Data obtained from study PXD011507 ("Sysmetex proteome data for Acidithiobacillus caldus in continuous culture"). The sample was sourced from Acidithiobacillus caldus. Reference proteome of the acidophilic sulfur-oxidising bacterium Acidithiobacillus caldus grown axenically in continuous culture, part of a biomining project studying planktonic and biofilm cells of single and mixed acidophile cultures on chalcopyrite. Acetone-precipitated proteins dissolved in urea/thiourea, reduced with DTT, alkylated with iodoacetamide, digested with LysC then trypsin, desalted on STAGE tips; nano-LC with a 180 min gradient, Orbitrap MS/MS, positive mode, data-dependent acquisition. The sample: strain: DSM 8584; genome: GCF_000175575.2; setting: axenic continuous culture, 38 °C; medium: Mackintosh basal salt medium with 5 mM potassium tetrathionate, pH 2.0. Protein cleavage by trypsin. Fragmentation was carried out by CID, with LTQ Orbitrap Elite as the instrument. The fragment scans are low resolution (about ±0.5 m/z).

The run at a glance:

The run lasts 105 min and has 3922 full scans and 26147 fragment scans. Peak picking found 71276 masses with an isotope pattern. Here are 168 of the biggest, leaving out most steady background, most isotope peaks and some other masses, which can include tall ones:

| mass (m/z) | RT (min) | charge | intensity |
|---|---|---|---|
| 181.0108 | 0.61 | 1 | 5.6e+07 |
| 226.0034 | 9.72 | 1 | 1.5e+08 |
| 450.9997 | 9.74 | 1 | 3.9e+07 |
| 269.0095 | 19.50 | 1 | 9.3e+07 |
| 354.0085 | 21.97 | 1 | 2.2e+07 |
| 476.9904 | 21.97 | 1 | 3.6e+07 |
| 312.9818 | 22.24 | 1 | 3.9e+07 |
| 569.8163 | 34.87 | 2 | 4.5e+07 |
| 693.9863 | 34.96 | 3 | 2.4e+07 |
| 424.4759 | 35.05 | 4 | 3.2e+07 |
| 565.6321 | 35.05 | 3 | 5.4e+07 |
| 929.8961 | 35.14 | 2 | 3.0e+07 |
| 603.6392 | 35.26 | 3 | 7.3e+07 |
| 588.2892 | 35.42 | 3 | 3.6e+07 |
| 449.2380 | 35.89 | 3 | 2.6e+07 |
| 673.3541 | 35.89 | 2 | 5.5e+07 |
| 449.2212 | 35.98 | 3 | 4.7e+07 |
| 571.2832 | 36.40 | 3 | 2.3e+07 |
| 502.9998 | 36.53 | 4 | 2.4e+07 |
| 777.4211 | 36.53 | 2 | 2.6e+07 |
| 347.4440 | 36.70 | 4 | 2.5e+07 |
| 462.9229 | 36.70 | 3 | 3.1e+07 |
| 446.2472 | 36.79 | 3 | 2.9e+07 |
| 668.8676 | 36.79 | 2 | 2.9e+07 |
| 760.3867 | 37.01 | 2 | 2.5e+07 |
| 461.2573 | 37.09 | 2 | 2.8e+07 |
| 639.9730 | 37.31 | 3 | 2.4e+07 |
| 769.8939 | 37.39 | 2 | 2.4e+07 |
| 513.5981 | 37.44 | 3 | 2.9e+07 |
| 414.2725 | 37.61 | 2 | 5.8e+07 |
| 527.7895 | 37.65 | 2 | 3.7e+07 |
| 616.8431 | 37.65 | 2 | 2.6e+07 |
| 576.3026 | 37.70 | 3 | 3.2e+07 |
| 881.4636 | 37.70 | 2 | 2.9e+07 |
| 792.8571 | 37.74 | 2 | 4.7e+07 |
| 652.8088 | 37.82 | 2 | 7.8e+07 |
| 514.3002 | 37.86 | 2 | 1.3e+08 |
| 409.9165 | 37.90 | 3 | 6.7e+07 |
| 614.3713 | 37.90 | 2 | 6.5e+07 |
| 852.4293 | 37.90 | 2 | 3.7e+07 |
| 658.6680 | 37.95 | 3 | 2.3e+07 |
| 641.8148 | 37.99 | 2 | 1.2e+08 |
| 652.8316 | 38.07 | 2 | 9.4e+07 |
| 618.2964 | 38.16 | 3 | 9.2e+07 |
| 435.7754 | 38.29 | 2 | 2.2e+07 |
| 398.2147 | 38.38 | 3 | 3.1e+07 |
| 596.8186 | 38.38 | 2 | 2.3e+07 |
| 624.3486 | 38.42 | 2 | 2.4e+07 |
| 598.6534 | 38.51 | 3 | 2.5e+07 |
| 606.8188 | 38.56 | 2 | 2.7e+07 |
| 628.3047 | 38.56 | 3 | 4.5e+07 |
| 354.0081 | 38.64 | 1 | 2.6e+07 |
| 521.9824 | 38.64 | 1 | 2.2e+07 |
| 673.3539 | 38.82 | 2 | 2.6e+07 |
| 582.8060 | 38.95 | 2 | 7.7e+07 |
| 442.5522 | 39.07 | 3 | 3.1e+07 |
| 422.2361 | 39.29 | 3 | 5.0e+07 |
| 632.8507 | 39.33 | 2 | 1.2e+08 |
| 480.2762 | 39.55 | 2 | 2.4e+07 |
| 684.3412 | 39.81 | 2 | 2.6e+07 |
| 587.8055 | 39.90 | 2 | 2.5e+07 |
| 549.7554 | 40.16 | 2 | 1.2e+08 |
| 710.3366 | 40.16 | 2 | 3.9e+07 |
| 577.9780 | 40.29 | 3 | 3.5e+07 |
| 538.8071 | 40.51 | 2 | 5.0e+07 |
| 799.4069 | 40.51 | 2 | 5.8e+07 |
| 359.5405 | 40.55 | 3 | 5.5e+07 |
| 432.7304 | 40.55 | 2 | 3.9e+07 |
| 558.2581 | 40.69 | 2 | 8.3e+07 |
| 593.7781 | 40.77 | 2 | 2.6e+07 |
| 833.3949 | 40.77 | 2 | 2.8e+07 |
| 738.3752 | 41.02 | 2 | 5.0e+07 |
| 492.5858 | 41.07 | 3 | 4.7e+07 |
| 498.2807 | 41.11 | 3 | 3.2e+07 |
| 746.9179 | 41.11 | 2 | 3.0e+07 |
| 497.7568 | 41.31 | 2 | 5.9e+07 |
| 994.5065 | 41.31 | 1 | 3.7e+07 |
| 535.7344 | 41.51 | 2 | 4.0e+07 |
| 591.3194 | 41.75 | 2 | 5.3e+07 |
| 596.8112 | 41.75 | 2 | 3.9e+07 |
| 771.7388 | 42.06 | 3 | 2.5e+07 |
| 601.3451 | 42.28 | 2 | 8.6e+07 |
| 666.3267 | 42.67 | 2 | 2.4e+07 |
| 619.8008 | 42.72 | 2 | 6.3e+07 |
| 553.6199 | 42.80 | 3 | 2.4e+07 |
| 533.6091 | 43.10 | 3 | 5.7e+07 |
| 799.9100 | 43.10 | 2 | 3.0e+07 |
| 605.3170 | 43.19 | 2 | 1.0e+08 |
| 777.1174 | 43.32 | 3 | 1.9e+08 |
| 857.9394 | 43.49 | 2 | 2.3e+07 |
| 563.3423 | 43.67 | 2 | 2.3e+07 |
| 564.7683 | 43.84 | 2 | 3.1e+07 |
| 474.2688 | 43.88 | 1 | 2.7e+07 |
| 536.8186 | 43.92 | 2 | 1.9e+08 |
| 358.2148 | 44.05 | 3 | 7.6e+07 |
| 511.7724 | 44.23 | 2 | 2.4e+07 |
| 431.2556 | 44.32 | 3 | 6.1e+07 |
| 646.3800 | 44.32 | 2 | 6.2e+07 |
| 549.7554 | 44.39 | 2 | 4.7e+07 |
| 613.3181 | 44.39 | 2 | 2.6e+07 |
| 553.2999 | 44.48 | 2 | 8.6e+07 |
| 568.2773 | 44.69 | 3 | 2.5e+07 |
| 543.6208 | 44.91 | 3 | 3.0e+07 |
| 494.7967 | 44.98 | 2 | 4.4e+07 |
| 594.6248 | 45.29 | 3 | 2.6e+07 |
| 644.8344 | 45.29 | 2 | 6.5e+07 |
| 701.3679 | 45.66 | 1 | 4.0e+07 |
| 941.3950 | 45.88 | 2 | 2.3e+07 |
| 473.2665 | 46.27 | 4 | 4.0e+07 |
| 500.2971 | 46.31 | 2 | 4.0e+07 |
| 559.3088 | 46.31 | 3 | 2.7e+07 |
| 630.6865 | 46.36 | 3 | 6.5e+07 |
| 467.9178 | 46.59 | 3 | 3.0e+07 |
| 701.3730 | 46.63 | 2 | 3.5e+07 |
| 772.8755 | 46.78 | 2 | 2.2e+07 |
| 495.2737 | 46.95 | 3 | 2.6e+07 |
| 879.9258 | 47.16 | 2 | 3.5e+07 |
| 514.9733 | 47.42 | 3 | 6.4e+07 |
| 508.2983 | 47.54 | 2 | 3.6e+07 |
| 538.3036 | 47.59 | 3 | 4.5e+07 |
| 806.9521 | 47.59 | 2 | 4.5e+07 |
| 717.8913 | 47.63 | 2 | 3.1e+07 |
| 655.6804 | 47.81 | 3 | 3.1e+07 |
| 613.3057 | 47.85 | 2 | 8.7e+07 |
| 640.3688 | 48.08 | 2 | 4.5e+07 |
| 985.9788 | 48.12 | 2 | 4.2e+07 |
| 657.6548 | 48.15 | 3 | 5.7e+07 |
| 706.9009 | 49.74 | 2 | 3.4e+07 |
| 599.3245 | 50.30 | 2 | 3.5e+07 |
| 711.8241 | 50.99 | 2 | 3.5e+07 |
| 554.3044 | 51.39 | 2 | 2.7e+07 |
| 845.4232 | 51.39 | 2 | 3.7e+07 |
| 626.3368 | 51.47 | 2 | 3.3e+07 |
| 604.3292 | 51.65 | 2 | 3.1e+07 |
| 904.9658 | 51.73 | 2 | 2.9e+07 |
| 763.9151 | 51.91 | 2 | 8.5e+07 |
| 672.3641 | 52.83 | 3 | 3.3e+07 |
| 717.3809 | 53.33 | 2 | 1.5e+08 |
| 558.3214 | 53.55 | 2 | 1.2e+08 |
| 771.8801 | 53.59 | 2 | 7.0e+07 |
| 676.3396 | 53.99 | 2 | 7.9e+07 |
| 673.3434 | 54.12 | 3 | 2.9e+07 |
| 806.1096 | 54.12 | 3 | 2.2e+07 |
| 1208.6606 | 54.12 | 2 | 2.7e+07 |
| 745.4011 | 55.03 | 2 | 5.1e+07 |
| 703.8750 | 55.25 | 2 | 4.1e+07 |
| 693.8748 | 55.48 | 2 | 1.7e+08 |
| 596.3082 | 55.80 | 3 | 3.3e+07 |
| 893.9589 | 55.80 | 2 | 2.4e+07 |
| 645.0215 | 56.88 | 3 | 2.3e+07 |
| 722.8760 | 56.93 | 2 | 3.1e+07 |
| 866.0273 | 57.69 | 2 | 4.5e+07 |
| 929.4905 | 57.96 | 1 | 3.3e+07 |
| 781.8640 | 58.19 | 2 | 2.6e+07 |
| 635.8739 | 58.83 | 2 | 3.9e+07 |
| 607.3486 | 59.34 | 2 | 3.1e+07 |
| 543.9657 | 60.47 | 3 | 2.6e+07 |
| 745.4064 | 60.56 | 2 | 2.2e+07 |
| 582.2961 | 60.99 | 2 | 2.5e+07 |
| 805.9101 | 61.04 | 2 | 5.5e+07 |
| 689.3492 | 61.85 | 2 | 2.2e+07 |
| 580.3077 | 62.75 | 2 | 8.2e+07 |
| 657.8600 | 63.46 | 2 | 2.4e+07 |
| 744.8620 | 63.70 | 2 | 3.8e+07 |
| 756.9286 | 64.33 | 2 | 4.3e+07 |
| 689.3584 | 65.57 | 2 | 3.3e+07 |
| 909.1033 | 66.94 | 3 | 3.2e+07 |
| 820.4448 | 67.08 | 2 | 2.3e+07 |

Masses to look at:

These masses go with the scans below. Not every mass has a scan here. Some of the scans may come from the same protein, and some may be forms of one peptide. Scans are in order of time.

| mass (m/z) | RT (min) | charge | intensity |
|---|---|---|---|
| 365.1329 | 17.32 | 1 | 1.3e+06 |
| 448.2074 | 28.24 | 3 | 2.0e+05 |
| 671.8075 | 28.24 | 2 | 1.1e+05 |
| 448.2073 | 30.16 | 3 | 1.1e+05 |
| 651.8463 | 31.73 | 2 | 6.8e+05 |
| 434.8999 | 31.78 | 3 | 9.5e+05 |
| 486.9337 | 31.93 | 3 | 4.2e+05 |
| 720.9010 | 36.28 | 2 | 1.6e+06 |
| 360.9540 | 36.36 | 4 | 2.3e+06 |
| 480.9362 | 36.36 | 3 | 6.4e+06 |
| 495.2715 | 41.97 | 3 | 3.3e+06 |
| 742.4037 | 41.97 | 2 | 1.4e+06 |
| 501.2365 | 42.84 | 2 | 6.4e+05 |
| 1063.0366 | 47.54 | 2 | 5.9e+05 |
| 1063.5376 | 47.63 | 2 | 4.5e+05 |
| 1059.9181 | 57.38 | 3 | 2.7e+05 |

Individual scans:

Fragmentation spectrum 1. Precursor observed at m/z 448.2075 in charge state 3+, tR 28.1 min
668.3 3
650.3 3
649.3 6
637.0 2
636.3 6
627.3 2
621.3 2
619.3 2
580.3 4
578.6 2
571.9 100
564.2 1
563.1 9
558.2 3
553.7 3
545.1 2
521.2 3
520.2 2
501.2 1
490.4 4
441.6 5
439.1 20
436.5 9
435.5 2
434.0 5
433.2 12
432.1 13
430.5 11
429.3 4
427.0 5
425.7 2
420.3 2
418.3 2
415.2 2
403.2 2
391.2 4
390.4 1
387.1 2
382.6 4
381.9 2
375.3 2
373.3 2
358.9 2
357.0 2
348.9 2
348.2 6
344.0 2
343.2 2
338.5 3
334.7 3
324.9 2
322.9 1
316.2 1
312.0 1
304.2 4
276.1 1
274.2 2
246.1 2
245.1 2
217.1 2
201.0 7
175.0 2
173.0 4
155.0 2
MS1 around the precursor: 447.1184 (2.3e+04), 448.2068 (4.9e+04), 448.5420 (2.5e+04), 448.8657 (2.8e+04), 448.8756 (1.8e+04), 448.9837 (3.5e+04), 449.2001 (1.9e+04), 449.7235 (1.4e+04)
Proposed peptide: AEYRQDFEER [99%]
Protein: Antibiotic biosynthesis monooxygenase (BAE27_05600, A0A1E7YNW5)
Interpreted peaks:
| m/z | ion |
|---|---|
| 175.0 | y1 |
| 304.2 | y2 |
| 580.3 | y4 |
| 348.2 | y5++ |
| 490.4 | y7++ |
| 571.9 | y8++ |
| 636.3 | y9++ |
| 201.0 | b2 |
| 173.0 | a2 |

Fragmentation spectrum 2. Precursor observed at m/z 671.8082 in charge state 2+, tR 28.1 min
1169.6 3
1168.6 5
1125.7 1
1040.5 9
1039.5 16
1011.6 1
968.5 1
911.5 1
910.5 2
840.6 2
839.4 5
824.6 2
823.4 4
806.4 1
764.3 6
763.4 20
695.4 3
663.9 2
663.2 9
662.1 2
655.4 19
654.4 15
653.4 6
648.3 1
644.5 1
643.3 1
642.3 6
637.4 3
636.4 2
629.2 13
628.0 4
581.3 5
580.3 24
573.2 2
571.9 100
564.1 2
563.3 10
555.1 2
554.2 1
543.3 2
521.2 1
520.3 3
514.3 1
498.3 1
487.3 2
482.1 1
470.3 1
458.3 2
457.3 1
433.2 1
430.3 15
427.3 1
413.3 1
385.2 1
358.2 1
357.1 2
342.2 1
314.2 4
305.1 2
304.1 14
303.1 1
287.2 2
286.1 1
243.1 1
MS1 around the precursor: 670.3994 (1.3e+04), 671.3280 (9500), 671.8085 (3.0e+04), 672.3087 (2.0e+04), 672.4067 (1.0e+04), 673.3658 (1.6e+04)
The same neutral mass as scan 1, in a different charge state and at about the same time. Shared peaks include that scan's y2, y4, y8++ and y9++.
Proposed peptide: AEYRQDFEER [99%]
Protein: Antibiotic biosynthesis monooxygenase (BAE27_05600, A0A1E7YNW5)
Interpreted peaks:
| m/z | ion |
|---|---|
| 304.1 | y2 |
| 580.3 | y4 |
| 695.4 | y5 |
| 823.4 | y6 |
| 571.9 | y8++ |
| 636.4 | y9++ |
| 520.3 | b4 |
| 763.4 | b6 |
| 1039.5 | b8 |
| 1168.6 | b9 |
| 563.3 | y4-NH3 |
| 663.2 | prec-H2O++ |
| 521.2 | b4 isotope |
| 564.1 | y4-NH3 isotope |
| 581.3 | y4 isotope |
| 764.3 | b6 isotope |
| 824.6 | y6 isotope |
| 1040.5 | b8 isotope |
| 1169.6 | b9 isotope |

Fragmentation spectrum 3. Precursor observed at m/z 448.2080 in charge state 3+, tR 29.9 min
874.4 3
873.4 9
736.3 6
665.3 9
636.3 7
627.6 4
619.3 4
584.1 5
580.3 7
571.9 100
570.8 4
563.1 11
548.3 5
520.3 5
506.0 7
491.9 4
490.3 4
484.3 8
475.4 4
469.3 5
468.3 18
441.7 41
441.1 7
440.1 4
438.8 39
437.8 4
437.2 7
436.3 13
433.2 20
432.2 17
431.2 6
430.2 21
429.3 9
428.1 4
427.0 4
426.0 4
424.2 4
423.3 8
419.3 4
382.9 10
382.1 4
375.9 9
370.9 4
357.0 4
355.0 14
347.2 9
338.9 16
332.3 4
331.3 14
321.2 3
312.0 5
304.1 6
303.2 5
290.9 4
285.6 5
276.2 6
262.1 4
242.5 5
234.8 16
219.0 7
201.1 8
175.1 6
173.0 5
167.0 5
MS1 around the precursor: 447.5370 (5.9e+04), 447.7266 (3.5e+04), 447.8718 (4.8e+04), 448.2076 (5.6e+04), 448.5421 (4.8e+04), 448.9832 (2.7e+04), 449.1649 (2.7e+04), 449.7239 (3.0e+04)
The same neutral mass as scan 2, at another charge, but 2 min later. Shared peaks include scan 2's y2, y4, y8++ and y9++.
Proposed peptide: AEYRQDFEER [99%]
Protein: Antibiotic biosynthesis monooxygenase (BAE27_05600, A0A1E7YNW5)
Interpreted peaks:
| m/z | ion |
|---|---|
| 175.1 | y1 |
| 304.1 | y2 |
| 433.2 | y3 |
| 580.3 | y4 |
| 490.3 | y7++ |
| 571.9 | y8++ |
| 636.3 | y9++ |
| 201.1 | b2 |

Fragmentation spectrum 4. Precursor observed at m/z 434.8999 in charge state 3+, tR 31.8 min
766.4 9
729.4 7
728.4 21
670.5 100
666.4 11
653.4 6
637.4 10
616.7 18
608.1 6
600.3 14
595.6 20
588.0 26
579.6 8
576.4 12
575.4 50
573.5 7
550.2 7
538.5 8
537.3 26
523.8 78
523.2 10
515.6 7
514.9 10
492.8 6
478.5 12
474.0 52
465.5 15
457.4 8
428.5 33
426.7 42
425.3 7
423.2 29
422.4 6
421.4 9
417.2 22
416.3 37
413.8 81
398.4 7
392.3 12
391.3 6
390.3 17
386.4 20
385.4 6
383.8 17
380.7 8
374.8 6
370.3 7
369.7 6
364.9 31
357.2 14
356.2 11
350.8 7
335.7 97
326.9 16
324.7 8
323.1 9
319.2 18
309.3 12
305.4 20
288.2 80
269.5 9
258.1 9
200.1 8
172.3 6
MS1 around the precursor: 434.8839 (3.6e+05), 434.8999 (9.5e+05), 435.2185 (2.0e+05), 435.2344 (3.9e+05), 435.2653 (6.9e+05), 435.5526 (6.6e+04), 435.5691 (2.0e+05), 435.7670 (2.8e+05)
Proposed peptide: AGEVDKQPGFVR [99%]
Protein: Antibiotic biosynthesis monooxygenase (BAE27_05600, A0A1E7YNW5)
Interpreted peaks:
| m/z | ion |
|---|---|
| 421.4 | y3 |
| 575.4 | y5 |
| 288.2 | y5++ |
| 416.3 | y7++ |
| 474.0 | y8++ |
| 523.8 | y9++ |
| 588.0 | y10++ |
| 616.7 | y11++ |
| 258.1 | b3 |
| 357.2 | b4 |
| 600.3 | b6 |
| 728.4 | b7 |
| 364.9 | b7++ |
| 576.4 | y5 isotope |
| 729.4 | b7 isotope |

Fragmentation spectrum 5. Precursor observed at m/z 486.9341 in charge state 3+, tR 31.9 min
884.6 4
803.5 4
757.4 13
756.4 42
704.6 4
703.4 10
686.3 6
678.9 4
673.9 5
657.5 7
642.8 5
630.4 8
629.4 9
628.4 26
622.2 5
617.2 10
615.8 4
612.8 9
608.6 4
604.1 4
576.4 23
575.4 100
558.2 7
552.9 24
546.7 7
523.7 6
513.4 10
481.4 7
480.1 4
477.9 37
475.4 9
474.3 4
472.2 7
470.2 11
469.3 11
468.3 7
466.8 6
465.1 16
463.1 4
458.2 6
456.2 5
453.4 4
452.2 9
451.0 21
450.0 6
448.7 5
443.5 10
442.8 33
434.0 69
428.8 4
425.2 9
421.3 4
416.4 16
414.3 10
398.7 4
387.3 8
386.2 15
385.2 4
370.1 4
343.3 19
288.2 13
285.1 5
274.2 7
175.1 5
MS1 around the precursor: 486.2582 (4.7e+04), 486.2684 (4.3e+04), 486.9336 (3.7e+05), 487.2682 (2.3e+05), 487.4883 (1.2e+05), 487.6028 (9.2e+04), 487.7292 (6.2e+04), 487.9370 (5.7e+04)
Against scan 4, this peptide measures about 156.10 Da heavier. The peaks in common include scan 4's y3, y5, y5++ and y7++. Shifted by that mass, divided by the ion's charge: scan 4's b3 to 414.3 (b4 here), b4 to 513.4 (b5 here), b6 to 756.4 (b7 here), b7 to 884.6 (b8 here), b7++ to 442.8 (b8++ here).
Proposed peptide: RAGEVDKQPGFVR [99%]
Protein: Antibiotic biosynthesis monooxygenase (BAE27_05600, A0A1E7YNW5)
Interpreted peaks:
| m/z | ion |
|---|---|
| 175.1 | y1 |
| 274.2 | y2 |
| 421.3 | y3 |
| 575.4 | y5 |
| 288.2 | y5++ |
| 703.4 | y6 |
| 416.4 | y7++ |
| 285.1 | b3 |
| 414.3 | b4 |
| 513.4 | b5 |
| 628.4 | b6 |
| 756.4 | b7 |
| 884.6 | b8 |
| 442.8 | b8++ |
| 434.0 | b8-H2O++ |
| 576.4 | y5 isotope |
| 629.4 | b6 isotope |
| 704.6 | y6 isotope |
| 757.4 | b7 isotope |

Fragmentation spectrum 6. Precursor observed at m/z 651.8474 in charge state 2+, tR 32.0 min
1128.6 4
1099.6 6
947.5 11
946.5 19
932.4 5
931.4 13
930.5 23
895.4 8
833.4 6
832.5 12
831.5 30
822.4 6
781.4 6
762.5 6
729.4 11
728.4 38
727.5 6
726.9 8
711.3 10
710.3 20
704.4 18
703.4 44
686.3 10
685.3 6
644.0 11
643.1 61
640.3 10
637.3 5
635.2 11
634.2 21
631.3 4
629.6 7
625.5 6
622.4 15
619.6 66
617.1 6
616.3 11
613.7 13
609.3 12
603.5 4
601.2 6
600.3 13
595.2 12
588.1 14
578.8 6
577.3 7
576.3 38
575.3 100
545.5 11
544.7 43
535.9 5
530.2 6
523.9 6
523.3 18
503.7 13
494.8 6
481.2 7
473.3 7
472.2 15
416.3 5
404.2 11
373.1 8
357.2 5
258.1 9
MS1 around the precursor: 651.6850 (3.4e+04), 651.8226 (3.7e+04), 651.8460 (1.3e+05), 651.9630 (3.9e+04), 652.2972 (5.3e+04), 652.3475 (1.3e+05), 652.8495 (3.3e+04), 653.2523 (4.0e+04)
The same neutral mass as scan 4, in a different charge state and at about the same time. Shared peaks include scan 4's b3, b4, b6, b7, y5, y7++, y10++ and y11++.
Proposed peptide: AGEVDKQPGFVR [99%]
Protein: Antibiotic biosynthesis monooxygenase (BAE27_05600, A0A1E7YNW5)
Interpreted peaks:
| m/z | ion |
|---|---|
| 575.3 | y5 |
| 703.4 | y6 |
| 831.5 | y7 |
| 416.3 | y7++ |
| 946.5 | y8 |
| 523.3 | y9++ |
| 588.1 | y10++ |
| 616.3 | y11++ |
| 258.1 | b3 |
| 357.2 | b4 |
| 472.2 | b5 |
| 600.3 | b6 |
| 728.4 | b7 |
| 1128.6 | b11 |
| 404.2 | y3-NH3 |
| 685.3 | y6-H2O |
| 686.3 | y6-NH3 |
| 578.8 | y10-H2O++ |
| 710.3 | b7-H2O |
| 643.1 | prec-H2O++ |
| 473.3 | b5 isotope |
| 576.3 | y5 isotope |
| 601.2 | b6 isotope |
| 704.4 | y6 isotope |
| 729.4 | b7 isotope |
| 832.5 | y7 isotope |
| 947.5 | y8 isotope |

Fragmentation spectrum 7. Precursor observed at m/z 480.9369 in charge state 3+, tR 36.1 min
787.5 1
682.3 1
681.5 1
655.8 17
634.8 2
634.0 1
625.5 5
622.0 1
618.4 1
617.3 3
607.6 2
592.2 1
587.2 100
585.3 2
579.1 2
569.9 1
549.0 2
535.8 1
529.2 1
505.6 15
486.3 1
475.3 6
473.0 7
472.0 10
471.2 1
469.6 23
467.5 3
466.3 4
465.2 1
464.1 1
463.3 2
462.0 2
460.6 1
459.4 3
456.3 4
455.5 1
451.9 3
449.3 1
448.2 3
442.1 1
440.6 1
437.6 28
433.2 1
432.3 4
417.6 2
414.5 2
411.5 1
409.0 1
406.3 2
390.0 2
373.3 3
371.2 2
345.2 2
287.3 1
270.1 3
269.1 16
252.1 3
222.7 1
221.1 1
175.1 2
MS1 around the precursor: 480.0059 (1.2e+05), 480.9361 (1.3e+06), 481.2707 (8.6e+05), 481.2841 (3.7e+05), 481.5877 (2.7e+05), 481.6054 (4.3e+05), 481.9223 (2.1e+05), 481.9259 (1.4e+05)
Proposed peptide: MHYVVANRVPVR [99%]
Protein: Antibiotic biosynthesis monooxygenase (BAE27_05600, A0A1E7YNW5)
Interpreted peaks:
| m/z | ion |
|---|---|
| 505.6 | y9++ |
| 587.2 | y10++ |
| 655.8 | y11++ |
| 437.6 | y11+++ |
| 269.1 | b2 |
| 432.3 | b3 |
| 433.2 | b3 isotope |

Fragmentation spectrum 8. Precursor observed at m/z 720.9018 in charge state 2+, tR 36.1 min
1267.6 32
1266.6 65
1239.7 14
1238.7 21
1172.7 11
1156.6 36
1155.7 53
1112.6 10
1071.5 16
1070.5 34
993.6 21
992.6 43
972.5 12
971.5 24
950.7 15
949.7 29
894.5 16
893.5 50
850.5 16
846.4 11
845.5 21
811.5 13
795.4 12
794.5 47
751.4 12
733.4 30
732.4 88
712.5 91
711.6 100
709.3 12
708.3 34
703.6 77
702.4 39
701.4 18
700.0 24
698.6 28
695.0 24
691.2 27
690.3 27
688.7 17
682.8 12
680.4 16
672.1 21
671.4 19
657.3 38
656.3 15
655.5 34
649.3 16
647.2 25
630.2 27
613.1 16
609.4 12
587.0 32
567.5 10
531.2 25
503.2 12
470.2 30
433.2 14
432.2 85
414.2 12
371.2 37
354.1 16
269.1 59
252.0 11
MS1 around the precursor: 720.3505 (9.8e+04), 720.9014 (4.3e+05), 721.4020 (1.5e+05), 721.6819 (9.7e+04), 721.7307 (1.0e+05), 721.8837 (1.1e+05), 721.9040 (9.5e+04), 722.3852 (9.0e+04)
The same neutral mass as scan 7, at another charge and at about the same time. The peaks in common include scan 7's b2, b3, y10++ and y11++.
Proposed peptide: MHYVVANRVPVR [99%]
Protein: Antibiotic biosynthesis monooxygenase (BAE27_05600, A0A1E7YNW5)
Interpreted peaks:
| m/z | ion |
|---|---|
| 371.2 | y3 |
| 470.2 | y4 |
| 811.5 | y7 |
| 1172.7 | y10 |
| 587.0 | y10++ |
| 655.5 | y11++ |
| 269.1 | b2 |
| 432.2 | b3 |
| 531.2 | b4 |
| 630.2 | b5 |
| 701.4 | b6 |
| 971.5 | b8 |
| 1070.5 | b9 |
| 1266.6 | b11 |
| 354.1 | y3-NH3 |
| 609.4 | y5-NH3 |
| 414.2 | b3-H2O |
| 503.2 | a4 |
| 1238.7 | a11 |
| 711.6 | prec-H2O++ |
| 433.2 | b3 isotope |
| 972.5 | b8 isotope |
| 1071.5 | b9 isotope |
| 1267.6 | b11 isotope |

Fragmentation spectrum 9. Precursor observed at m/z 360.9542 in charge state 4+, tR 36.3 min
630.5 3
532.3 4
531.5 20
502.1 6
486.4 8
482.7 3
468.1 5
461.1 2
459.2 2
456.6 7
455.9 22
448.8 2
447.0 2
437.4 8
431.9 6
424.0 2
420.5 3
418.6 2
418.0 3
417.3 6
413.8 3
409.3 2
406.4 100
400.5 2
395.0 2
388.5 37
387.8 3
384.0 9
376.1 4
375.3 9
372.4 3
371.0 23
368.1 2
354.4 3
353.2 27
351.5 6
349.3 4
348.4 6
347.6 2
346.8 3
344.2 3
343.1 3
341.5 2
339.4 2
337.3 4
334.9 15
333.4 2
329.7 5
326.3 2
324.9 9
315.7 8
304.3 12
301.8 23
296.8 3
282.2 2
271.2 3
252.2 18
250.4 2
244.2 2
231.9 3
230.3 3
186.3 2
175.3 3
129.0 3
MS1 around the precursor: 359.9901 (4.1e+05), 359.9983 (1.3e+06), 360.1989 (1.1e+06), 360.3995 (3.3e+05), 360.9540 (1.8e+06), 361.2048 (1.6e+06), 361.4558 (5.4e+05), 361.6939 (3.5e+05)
Proposed peptide: MHYVVANRVPVR [99%]
Protein: Antibiotic biosynthesis monooxygenase (BAE27_05600, A0A1E7YNW5)
Interpreted peaks:
| m/z | ion |
|---|---|
| 371.0 | y3 |
| 406.4 | y7++ |
| 455.9 | y8++ |
| 304.3 | y8+++ |
| 437.4 | y11+++ |
| 431.9 | b3 |
| 353.2 | y3-H2O |

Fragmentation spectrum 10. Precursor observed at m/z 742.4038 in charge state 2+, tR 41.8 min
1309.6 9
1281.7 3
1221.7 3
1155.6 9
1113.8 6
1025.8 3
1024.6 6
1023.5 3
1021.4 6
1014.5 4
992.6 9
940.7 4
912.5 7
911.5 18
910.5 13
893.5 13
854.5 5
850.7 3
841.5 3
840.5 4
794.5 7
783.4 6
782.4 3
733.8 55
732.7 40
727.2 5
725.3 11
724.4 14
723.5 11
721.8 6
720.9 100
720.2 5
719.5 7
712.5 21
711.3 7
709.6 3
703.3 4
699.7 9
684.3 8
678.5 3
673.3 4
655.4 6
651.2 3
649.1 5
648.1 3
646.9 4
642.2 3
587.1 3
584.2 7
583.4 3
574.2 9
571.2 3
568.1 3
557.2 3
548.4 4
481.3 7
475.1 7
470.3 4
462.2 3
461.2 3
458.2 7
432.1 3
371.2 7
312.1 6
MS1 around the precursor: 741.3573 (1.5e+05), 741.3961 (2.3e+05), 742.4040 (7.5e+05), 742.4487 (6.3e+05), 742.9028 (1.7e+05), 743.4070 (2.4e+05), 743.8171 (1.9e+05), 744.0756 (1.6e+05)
Relative to scan 8, this peptide measures about 43.00 Da heavier. Shared peaks include scan 8's y3 and y4. Moved by the same mass: that scan's b2 to 312.1, b3 to 475.1, b4 to 574.2, b5 to 673.3, b8 to 1014.5.
Proposed peptide: (+43.01)-MHYVVANRVPVR [85%] / other [15%]
Protein: Antibiotic biosynthesis monooxygenase (BAE27_05600, A0A1E7YNW5)
Interpreted peaks:
| m/z | ion |
|---|---|
| 371.2 | y3 |
| 470.3 | y4 |
| 910.5 | y8 |
| 312.1 | b2 |
| 475.1 | b3 |
| 574.2 | b4 |
| 673.3 | b5 |
| 1014.5 | b8 |
| 723.5 | y6-NH3 |
| 794.5 | y7-NH3 |
| 893.5 | y8-NH3 |
| 992.6 | y9-NH3 |
| 1155.6 | y10-NH3 |
| 1281.7 | a11 |
| 1309.6 | b11 or y11 |

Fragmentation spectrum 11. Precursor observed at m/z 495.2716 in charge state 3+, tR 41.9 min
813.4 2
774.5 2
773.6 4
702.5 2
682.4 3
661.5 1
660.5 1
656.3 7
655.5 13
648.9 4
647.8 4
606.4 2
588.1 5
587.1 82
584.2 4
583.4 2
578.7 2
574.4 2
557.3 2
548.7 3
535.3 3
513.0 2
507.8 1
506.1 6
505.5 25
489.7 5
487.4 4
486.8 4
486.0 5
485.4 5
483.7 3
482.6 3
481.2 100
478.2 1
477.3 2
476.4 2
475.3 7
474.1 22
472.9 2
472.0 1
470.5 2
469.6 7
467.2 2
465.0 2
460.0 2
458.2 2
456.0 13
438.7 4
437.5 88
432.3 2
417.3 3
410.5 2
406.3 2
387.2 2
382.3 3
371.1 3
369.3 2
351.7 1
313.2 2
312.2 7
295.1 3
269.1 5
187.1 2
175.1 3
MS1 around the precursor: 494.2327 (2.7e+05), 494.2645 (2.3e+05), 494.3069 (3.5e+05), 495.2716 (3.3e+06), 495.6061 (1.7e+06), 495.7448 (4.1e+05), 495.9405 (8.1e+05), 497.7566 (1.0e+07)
Compared with scan 7, this peptide measures about 43.00 Da heavier. The peaks in common include that scan's y9++ and y10++. Shifted by that mass: that scan's b2 to 312.2.
Proposed peptide: (+43.01)-MHYVVANRVPVR [85%] / other [15%]
Protein: Antibiotic biosynthesis monooxygenase (BAE27_05600, A0A1E7YNW5)
Interpreted peaks:
| m/z | ion |
|---|---|
| 406.3 | y7++ |
| 456.0 | y8++ |
| 505.5 | y9++ |
| 587.1 | y10++ |
| 312.2 | b2 |
| 437.5 | y11+++ or b11+++ |
| 655.5 | b11++ or y11++ |

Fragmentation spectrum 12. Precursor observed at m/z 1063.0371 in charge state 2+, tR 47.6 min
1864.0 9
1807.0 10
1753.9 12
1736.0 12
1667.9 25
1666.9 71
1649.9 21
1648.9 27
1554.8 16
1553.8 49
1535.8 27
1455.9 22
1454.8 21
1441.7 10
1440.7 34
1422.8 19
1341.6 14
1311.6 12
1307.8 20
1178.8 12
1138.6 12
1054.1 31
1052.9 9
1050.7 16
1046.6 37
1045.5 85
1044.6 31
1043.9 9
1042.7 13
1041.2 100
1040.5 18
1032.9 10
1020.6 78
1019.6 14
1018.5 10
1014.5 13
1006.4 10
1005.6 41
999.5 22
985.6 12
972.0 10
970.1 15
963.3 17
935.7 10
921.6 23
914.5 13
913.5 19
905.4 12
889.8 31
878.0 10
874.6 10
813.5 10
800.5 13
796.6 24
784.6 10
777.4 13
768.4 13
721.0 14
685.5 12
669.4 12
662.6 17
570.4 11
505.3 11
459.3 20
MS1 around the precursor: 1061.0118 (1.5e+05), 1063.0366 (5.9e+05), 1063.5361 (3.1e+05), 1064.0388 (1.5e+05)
Proposed peptide: EAFGEGGGIEQHEVIISAGKP [99%]
Protein: Antibiotic biosynthesis monooxygenase (BAE27_05600, A0A1E7YNW5)
Interpreted peaks:
| m/z | ion |
|---|---|
| 459.3 | y5 |
| 685.5 | y7 |
| 784.6 | y8 |
| 913.5 | y9 |
| 1050.7 | y10 |
| 1307.8 | y12 |
| 796.6 | y16++ |
| 889.8 | y18++ |
| 1341.6 | b13 |
| 1440.7 | b14 |
| 721.0 | b14++ |
| 1553.8 | b15 |
| 777.4 | b15++ |
| 1666.9 | b16 |
| 1753.9 | b17 |
| 1005.6 | b20++ |
| 800.5 | b9-H2O |
| 1422.8 | b14-H2O |
| 1535.8 | b15-H2O |
| 1648.9 | b16-H2O |
| 1736.0 | b17-H2O |
| 1807.0 | b18-H2O |
| 768.4 | y15++ or b15-H2O++ |
| 1054.1 | prec-H2O++ |
| 914.5 | y9 isotope |
| 1441.7 | b14 isotope |
| 1554.8 | b15 isotope |
| 1649.9 | b16-H2O isotope |
| 1667.9 | b16 isotope |

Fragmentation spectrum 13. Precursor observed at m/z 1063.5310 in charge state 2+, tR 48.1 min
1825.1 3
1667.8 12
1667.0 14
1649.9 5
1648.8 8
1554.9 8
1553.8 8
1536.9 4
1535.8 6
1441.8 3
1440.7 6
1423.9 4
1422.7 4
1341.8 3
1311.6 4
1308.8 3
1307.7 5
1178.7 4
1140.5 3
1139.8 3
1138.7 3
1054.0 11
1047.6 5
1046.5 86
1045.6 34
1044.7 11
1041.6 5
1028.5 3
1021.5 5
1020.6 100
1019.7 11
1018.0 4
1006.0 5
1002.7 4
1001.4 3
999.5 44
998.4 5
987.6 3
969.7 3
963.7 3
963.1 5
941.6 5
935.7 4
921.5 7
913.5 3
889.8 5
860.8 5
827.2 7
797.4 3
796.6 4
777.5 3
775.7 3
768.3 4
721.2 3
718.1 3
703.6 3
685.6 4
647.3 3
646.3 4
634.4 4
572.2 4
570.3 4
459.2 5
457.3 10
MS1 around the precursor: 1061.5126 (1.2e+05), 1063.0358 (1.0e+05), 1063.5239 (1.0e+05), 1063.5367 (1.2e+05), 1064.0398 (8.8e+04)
Proposed peptide: EAFGEGGGIEQHEVIISAGKP selected as M+1 [90%]
Protein: Antibiotic biosynthesis monooxygenase (BAE27_05600, A0A1E7YNW5)
Interpreted peaks:
| m/z | ion |
|---|---|
| 459.2 | y5 |
| 572.2 | y6 |
| 685.6 | y7 |
| 913.5 | y9 |
| 1178.7 | y11 |
| 1307.7 | y12 |
| 796.6 | y16++ |
| 963.1 | y19++ |
| 1341.8 | b13 |
| 1440.7 | b14 |
| 1553.8 | b15 |
| 1667.0 | b16 |
| 1422.7 | b14-H2O |
| 1535.8 | b15-H2O |
| 1648.8 | b16-H2O |
| 1054.0 | prec-H2O++ |
| 1308.8 | y12 isotope |
| 1441.8 | b14 isotope |
| 1536.9 | b15-H2O isotope |
| 1554.9 | b15 isotope |
| 1667.8 | b16 isotope |

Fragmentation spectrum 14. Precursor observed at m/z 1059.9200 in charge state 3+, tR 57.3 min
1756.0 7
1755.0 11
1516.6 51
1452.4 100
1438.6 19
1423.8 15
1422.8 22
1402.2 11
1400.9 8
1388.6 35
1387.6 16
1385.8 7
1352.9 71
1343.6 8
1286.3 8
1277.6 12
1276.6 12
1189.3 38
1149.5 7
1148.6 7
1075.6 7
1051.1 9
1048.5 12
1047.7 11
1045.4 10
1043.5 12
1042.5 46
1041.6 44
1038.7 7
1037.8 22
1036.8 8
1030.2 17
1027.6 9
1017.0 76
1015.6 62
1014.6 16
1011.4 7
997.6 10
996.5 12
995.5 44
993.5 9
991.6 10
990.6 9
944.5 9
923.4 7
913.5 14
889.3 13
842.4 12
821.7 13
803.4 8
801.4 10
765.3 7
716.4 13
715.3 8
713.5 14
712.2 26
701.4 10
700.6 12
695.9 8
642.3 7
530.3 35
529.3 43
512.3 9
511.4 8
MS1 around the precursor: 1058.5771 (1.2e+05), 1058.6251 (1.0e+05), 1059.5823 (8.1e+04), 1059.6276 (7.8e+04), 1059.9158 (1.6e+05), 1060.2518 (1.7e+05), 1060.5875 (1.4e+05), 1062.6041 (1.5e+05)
Proposed peptide: not identified

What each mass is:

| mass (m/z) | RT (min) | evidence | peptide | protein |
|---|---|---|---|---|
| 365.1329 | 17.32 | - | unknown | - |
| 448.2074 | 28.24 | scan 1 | AEYRQDFEER | Antibiotic biosynthesis monooxygenase (A0A1E7YNW5) |
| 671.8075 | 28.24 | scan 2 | AEYRQDFEER | Antibiotic biosynthesis monooxygenase (A0A1E7YNW5) |
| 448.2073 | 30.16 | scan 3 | AEYRQDFEER | Antibiotic biosynthesis monooxygenase (A0A1E7YNW5) |
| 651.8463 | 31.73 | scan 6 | AGEVDKQPGFVR | Antibiotic biosynthesis monooxygenase (A0A1E7YNW5) |
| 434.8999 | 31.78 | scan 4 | AGEVDKQPGFVR | Antibiotic biosynthesis monooxygenase (A0A1E7YNW5) |
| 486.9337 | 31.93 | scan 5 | RAGEVDKQPGFVR | Antibiotic biosynthesis monooxygenase (A0A1E7YNW5) |
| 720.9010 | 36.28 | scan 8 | MHYVVANRVPVR | Antibiotic biosynthesis monooxygenase (A0A1E7YNW5) |
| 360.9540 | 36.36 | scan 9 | MHYVVANRVPVR | Antibiotic biosynthesis monooxygenase (A0A1E7YNW5) |
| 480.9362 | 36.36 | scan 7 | MHYVVANRVPVR | Antibiotic biosynthesis monooxygenase (A0A1E7YNW5) |
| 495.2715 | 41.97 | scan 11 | (+43.01)-MHYVVANRVPVR | Antibiotic biosynthesis monooxygenase (A0A1E7YNW5) |
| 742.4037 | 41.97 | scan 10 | (+43.01)-MHYVVANRVPVR | Antibiotic biosynthesis monooxygenase (A0A1E7YNW5) |
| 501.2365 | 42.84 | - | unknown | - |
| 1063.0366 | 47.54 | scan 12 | EAFGEGGGIEQHEVIISAGKP | Antibiotic biosynthesis monooxygenase (A0A1E7YNW5) |
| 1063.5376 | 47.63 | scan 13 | EAFGEGGGIEQHEVIISAGKP selected as M+1 | Antibiotic biosynthesis monooxygenase (A0A1E7YNW5) |
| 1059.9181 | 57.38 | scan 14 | unknown | - |

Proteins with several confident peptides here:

- Scans 1, 2, 3, 4, 5, 6, 7, 8, 9, 10, 11, 12 and 13: 5 peptides of Antibiotic biosynthesis monooxygenase (BAE27_05600, A0A1E7YNW5). These scans cover residues 1-22, 26-38 and 83-103 of its 103 residues.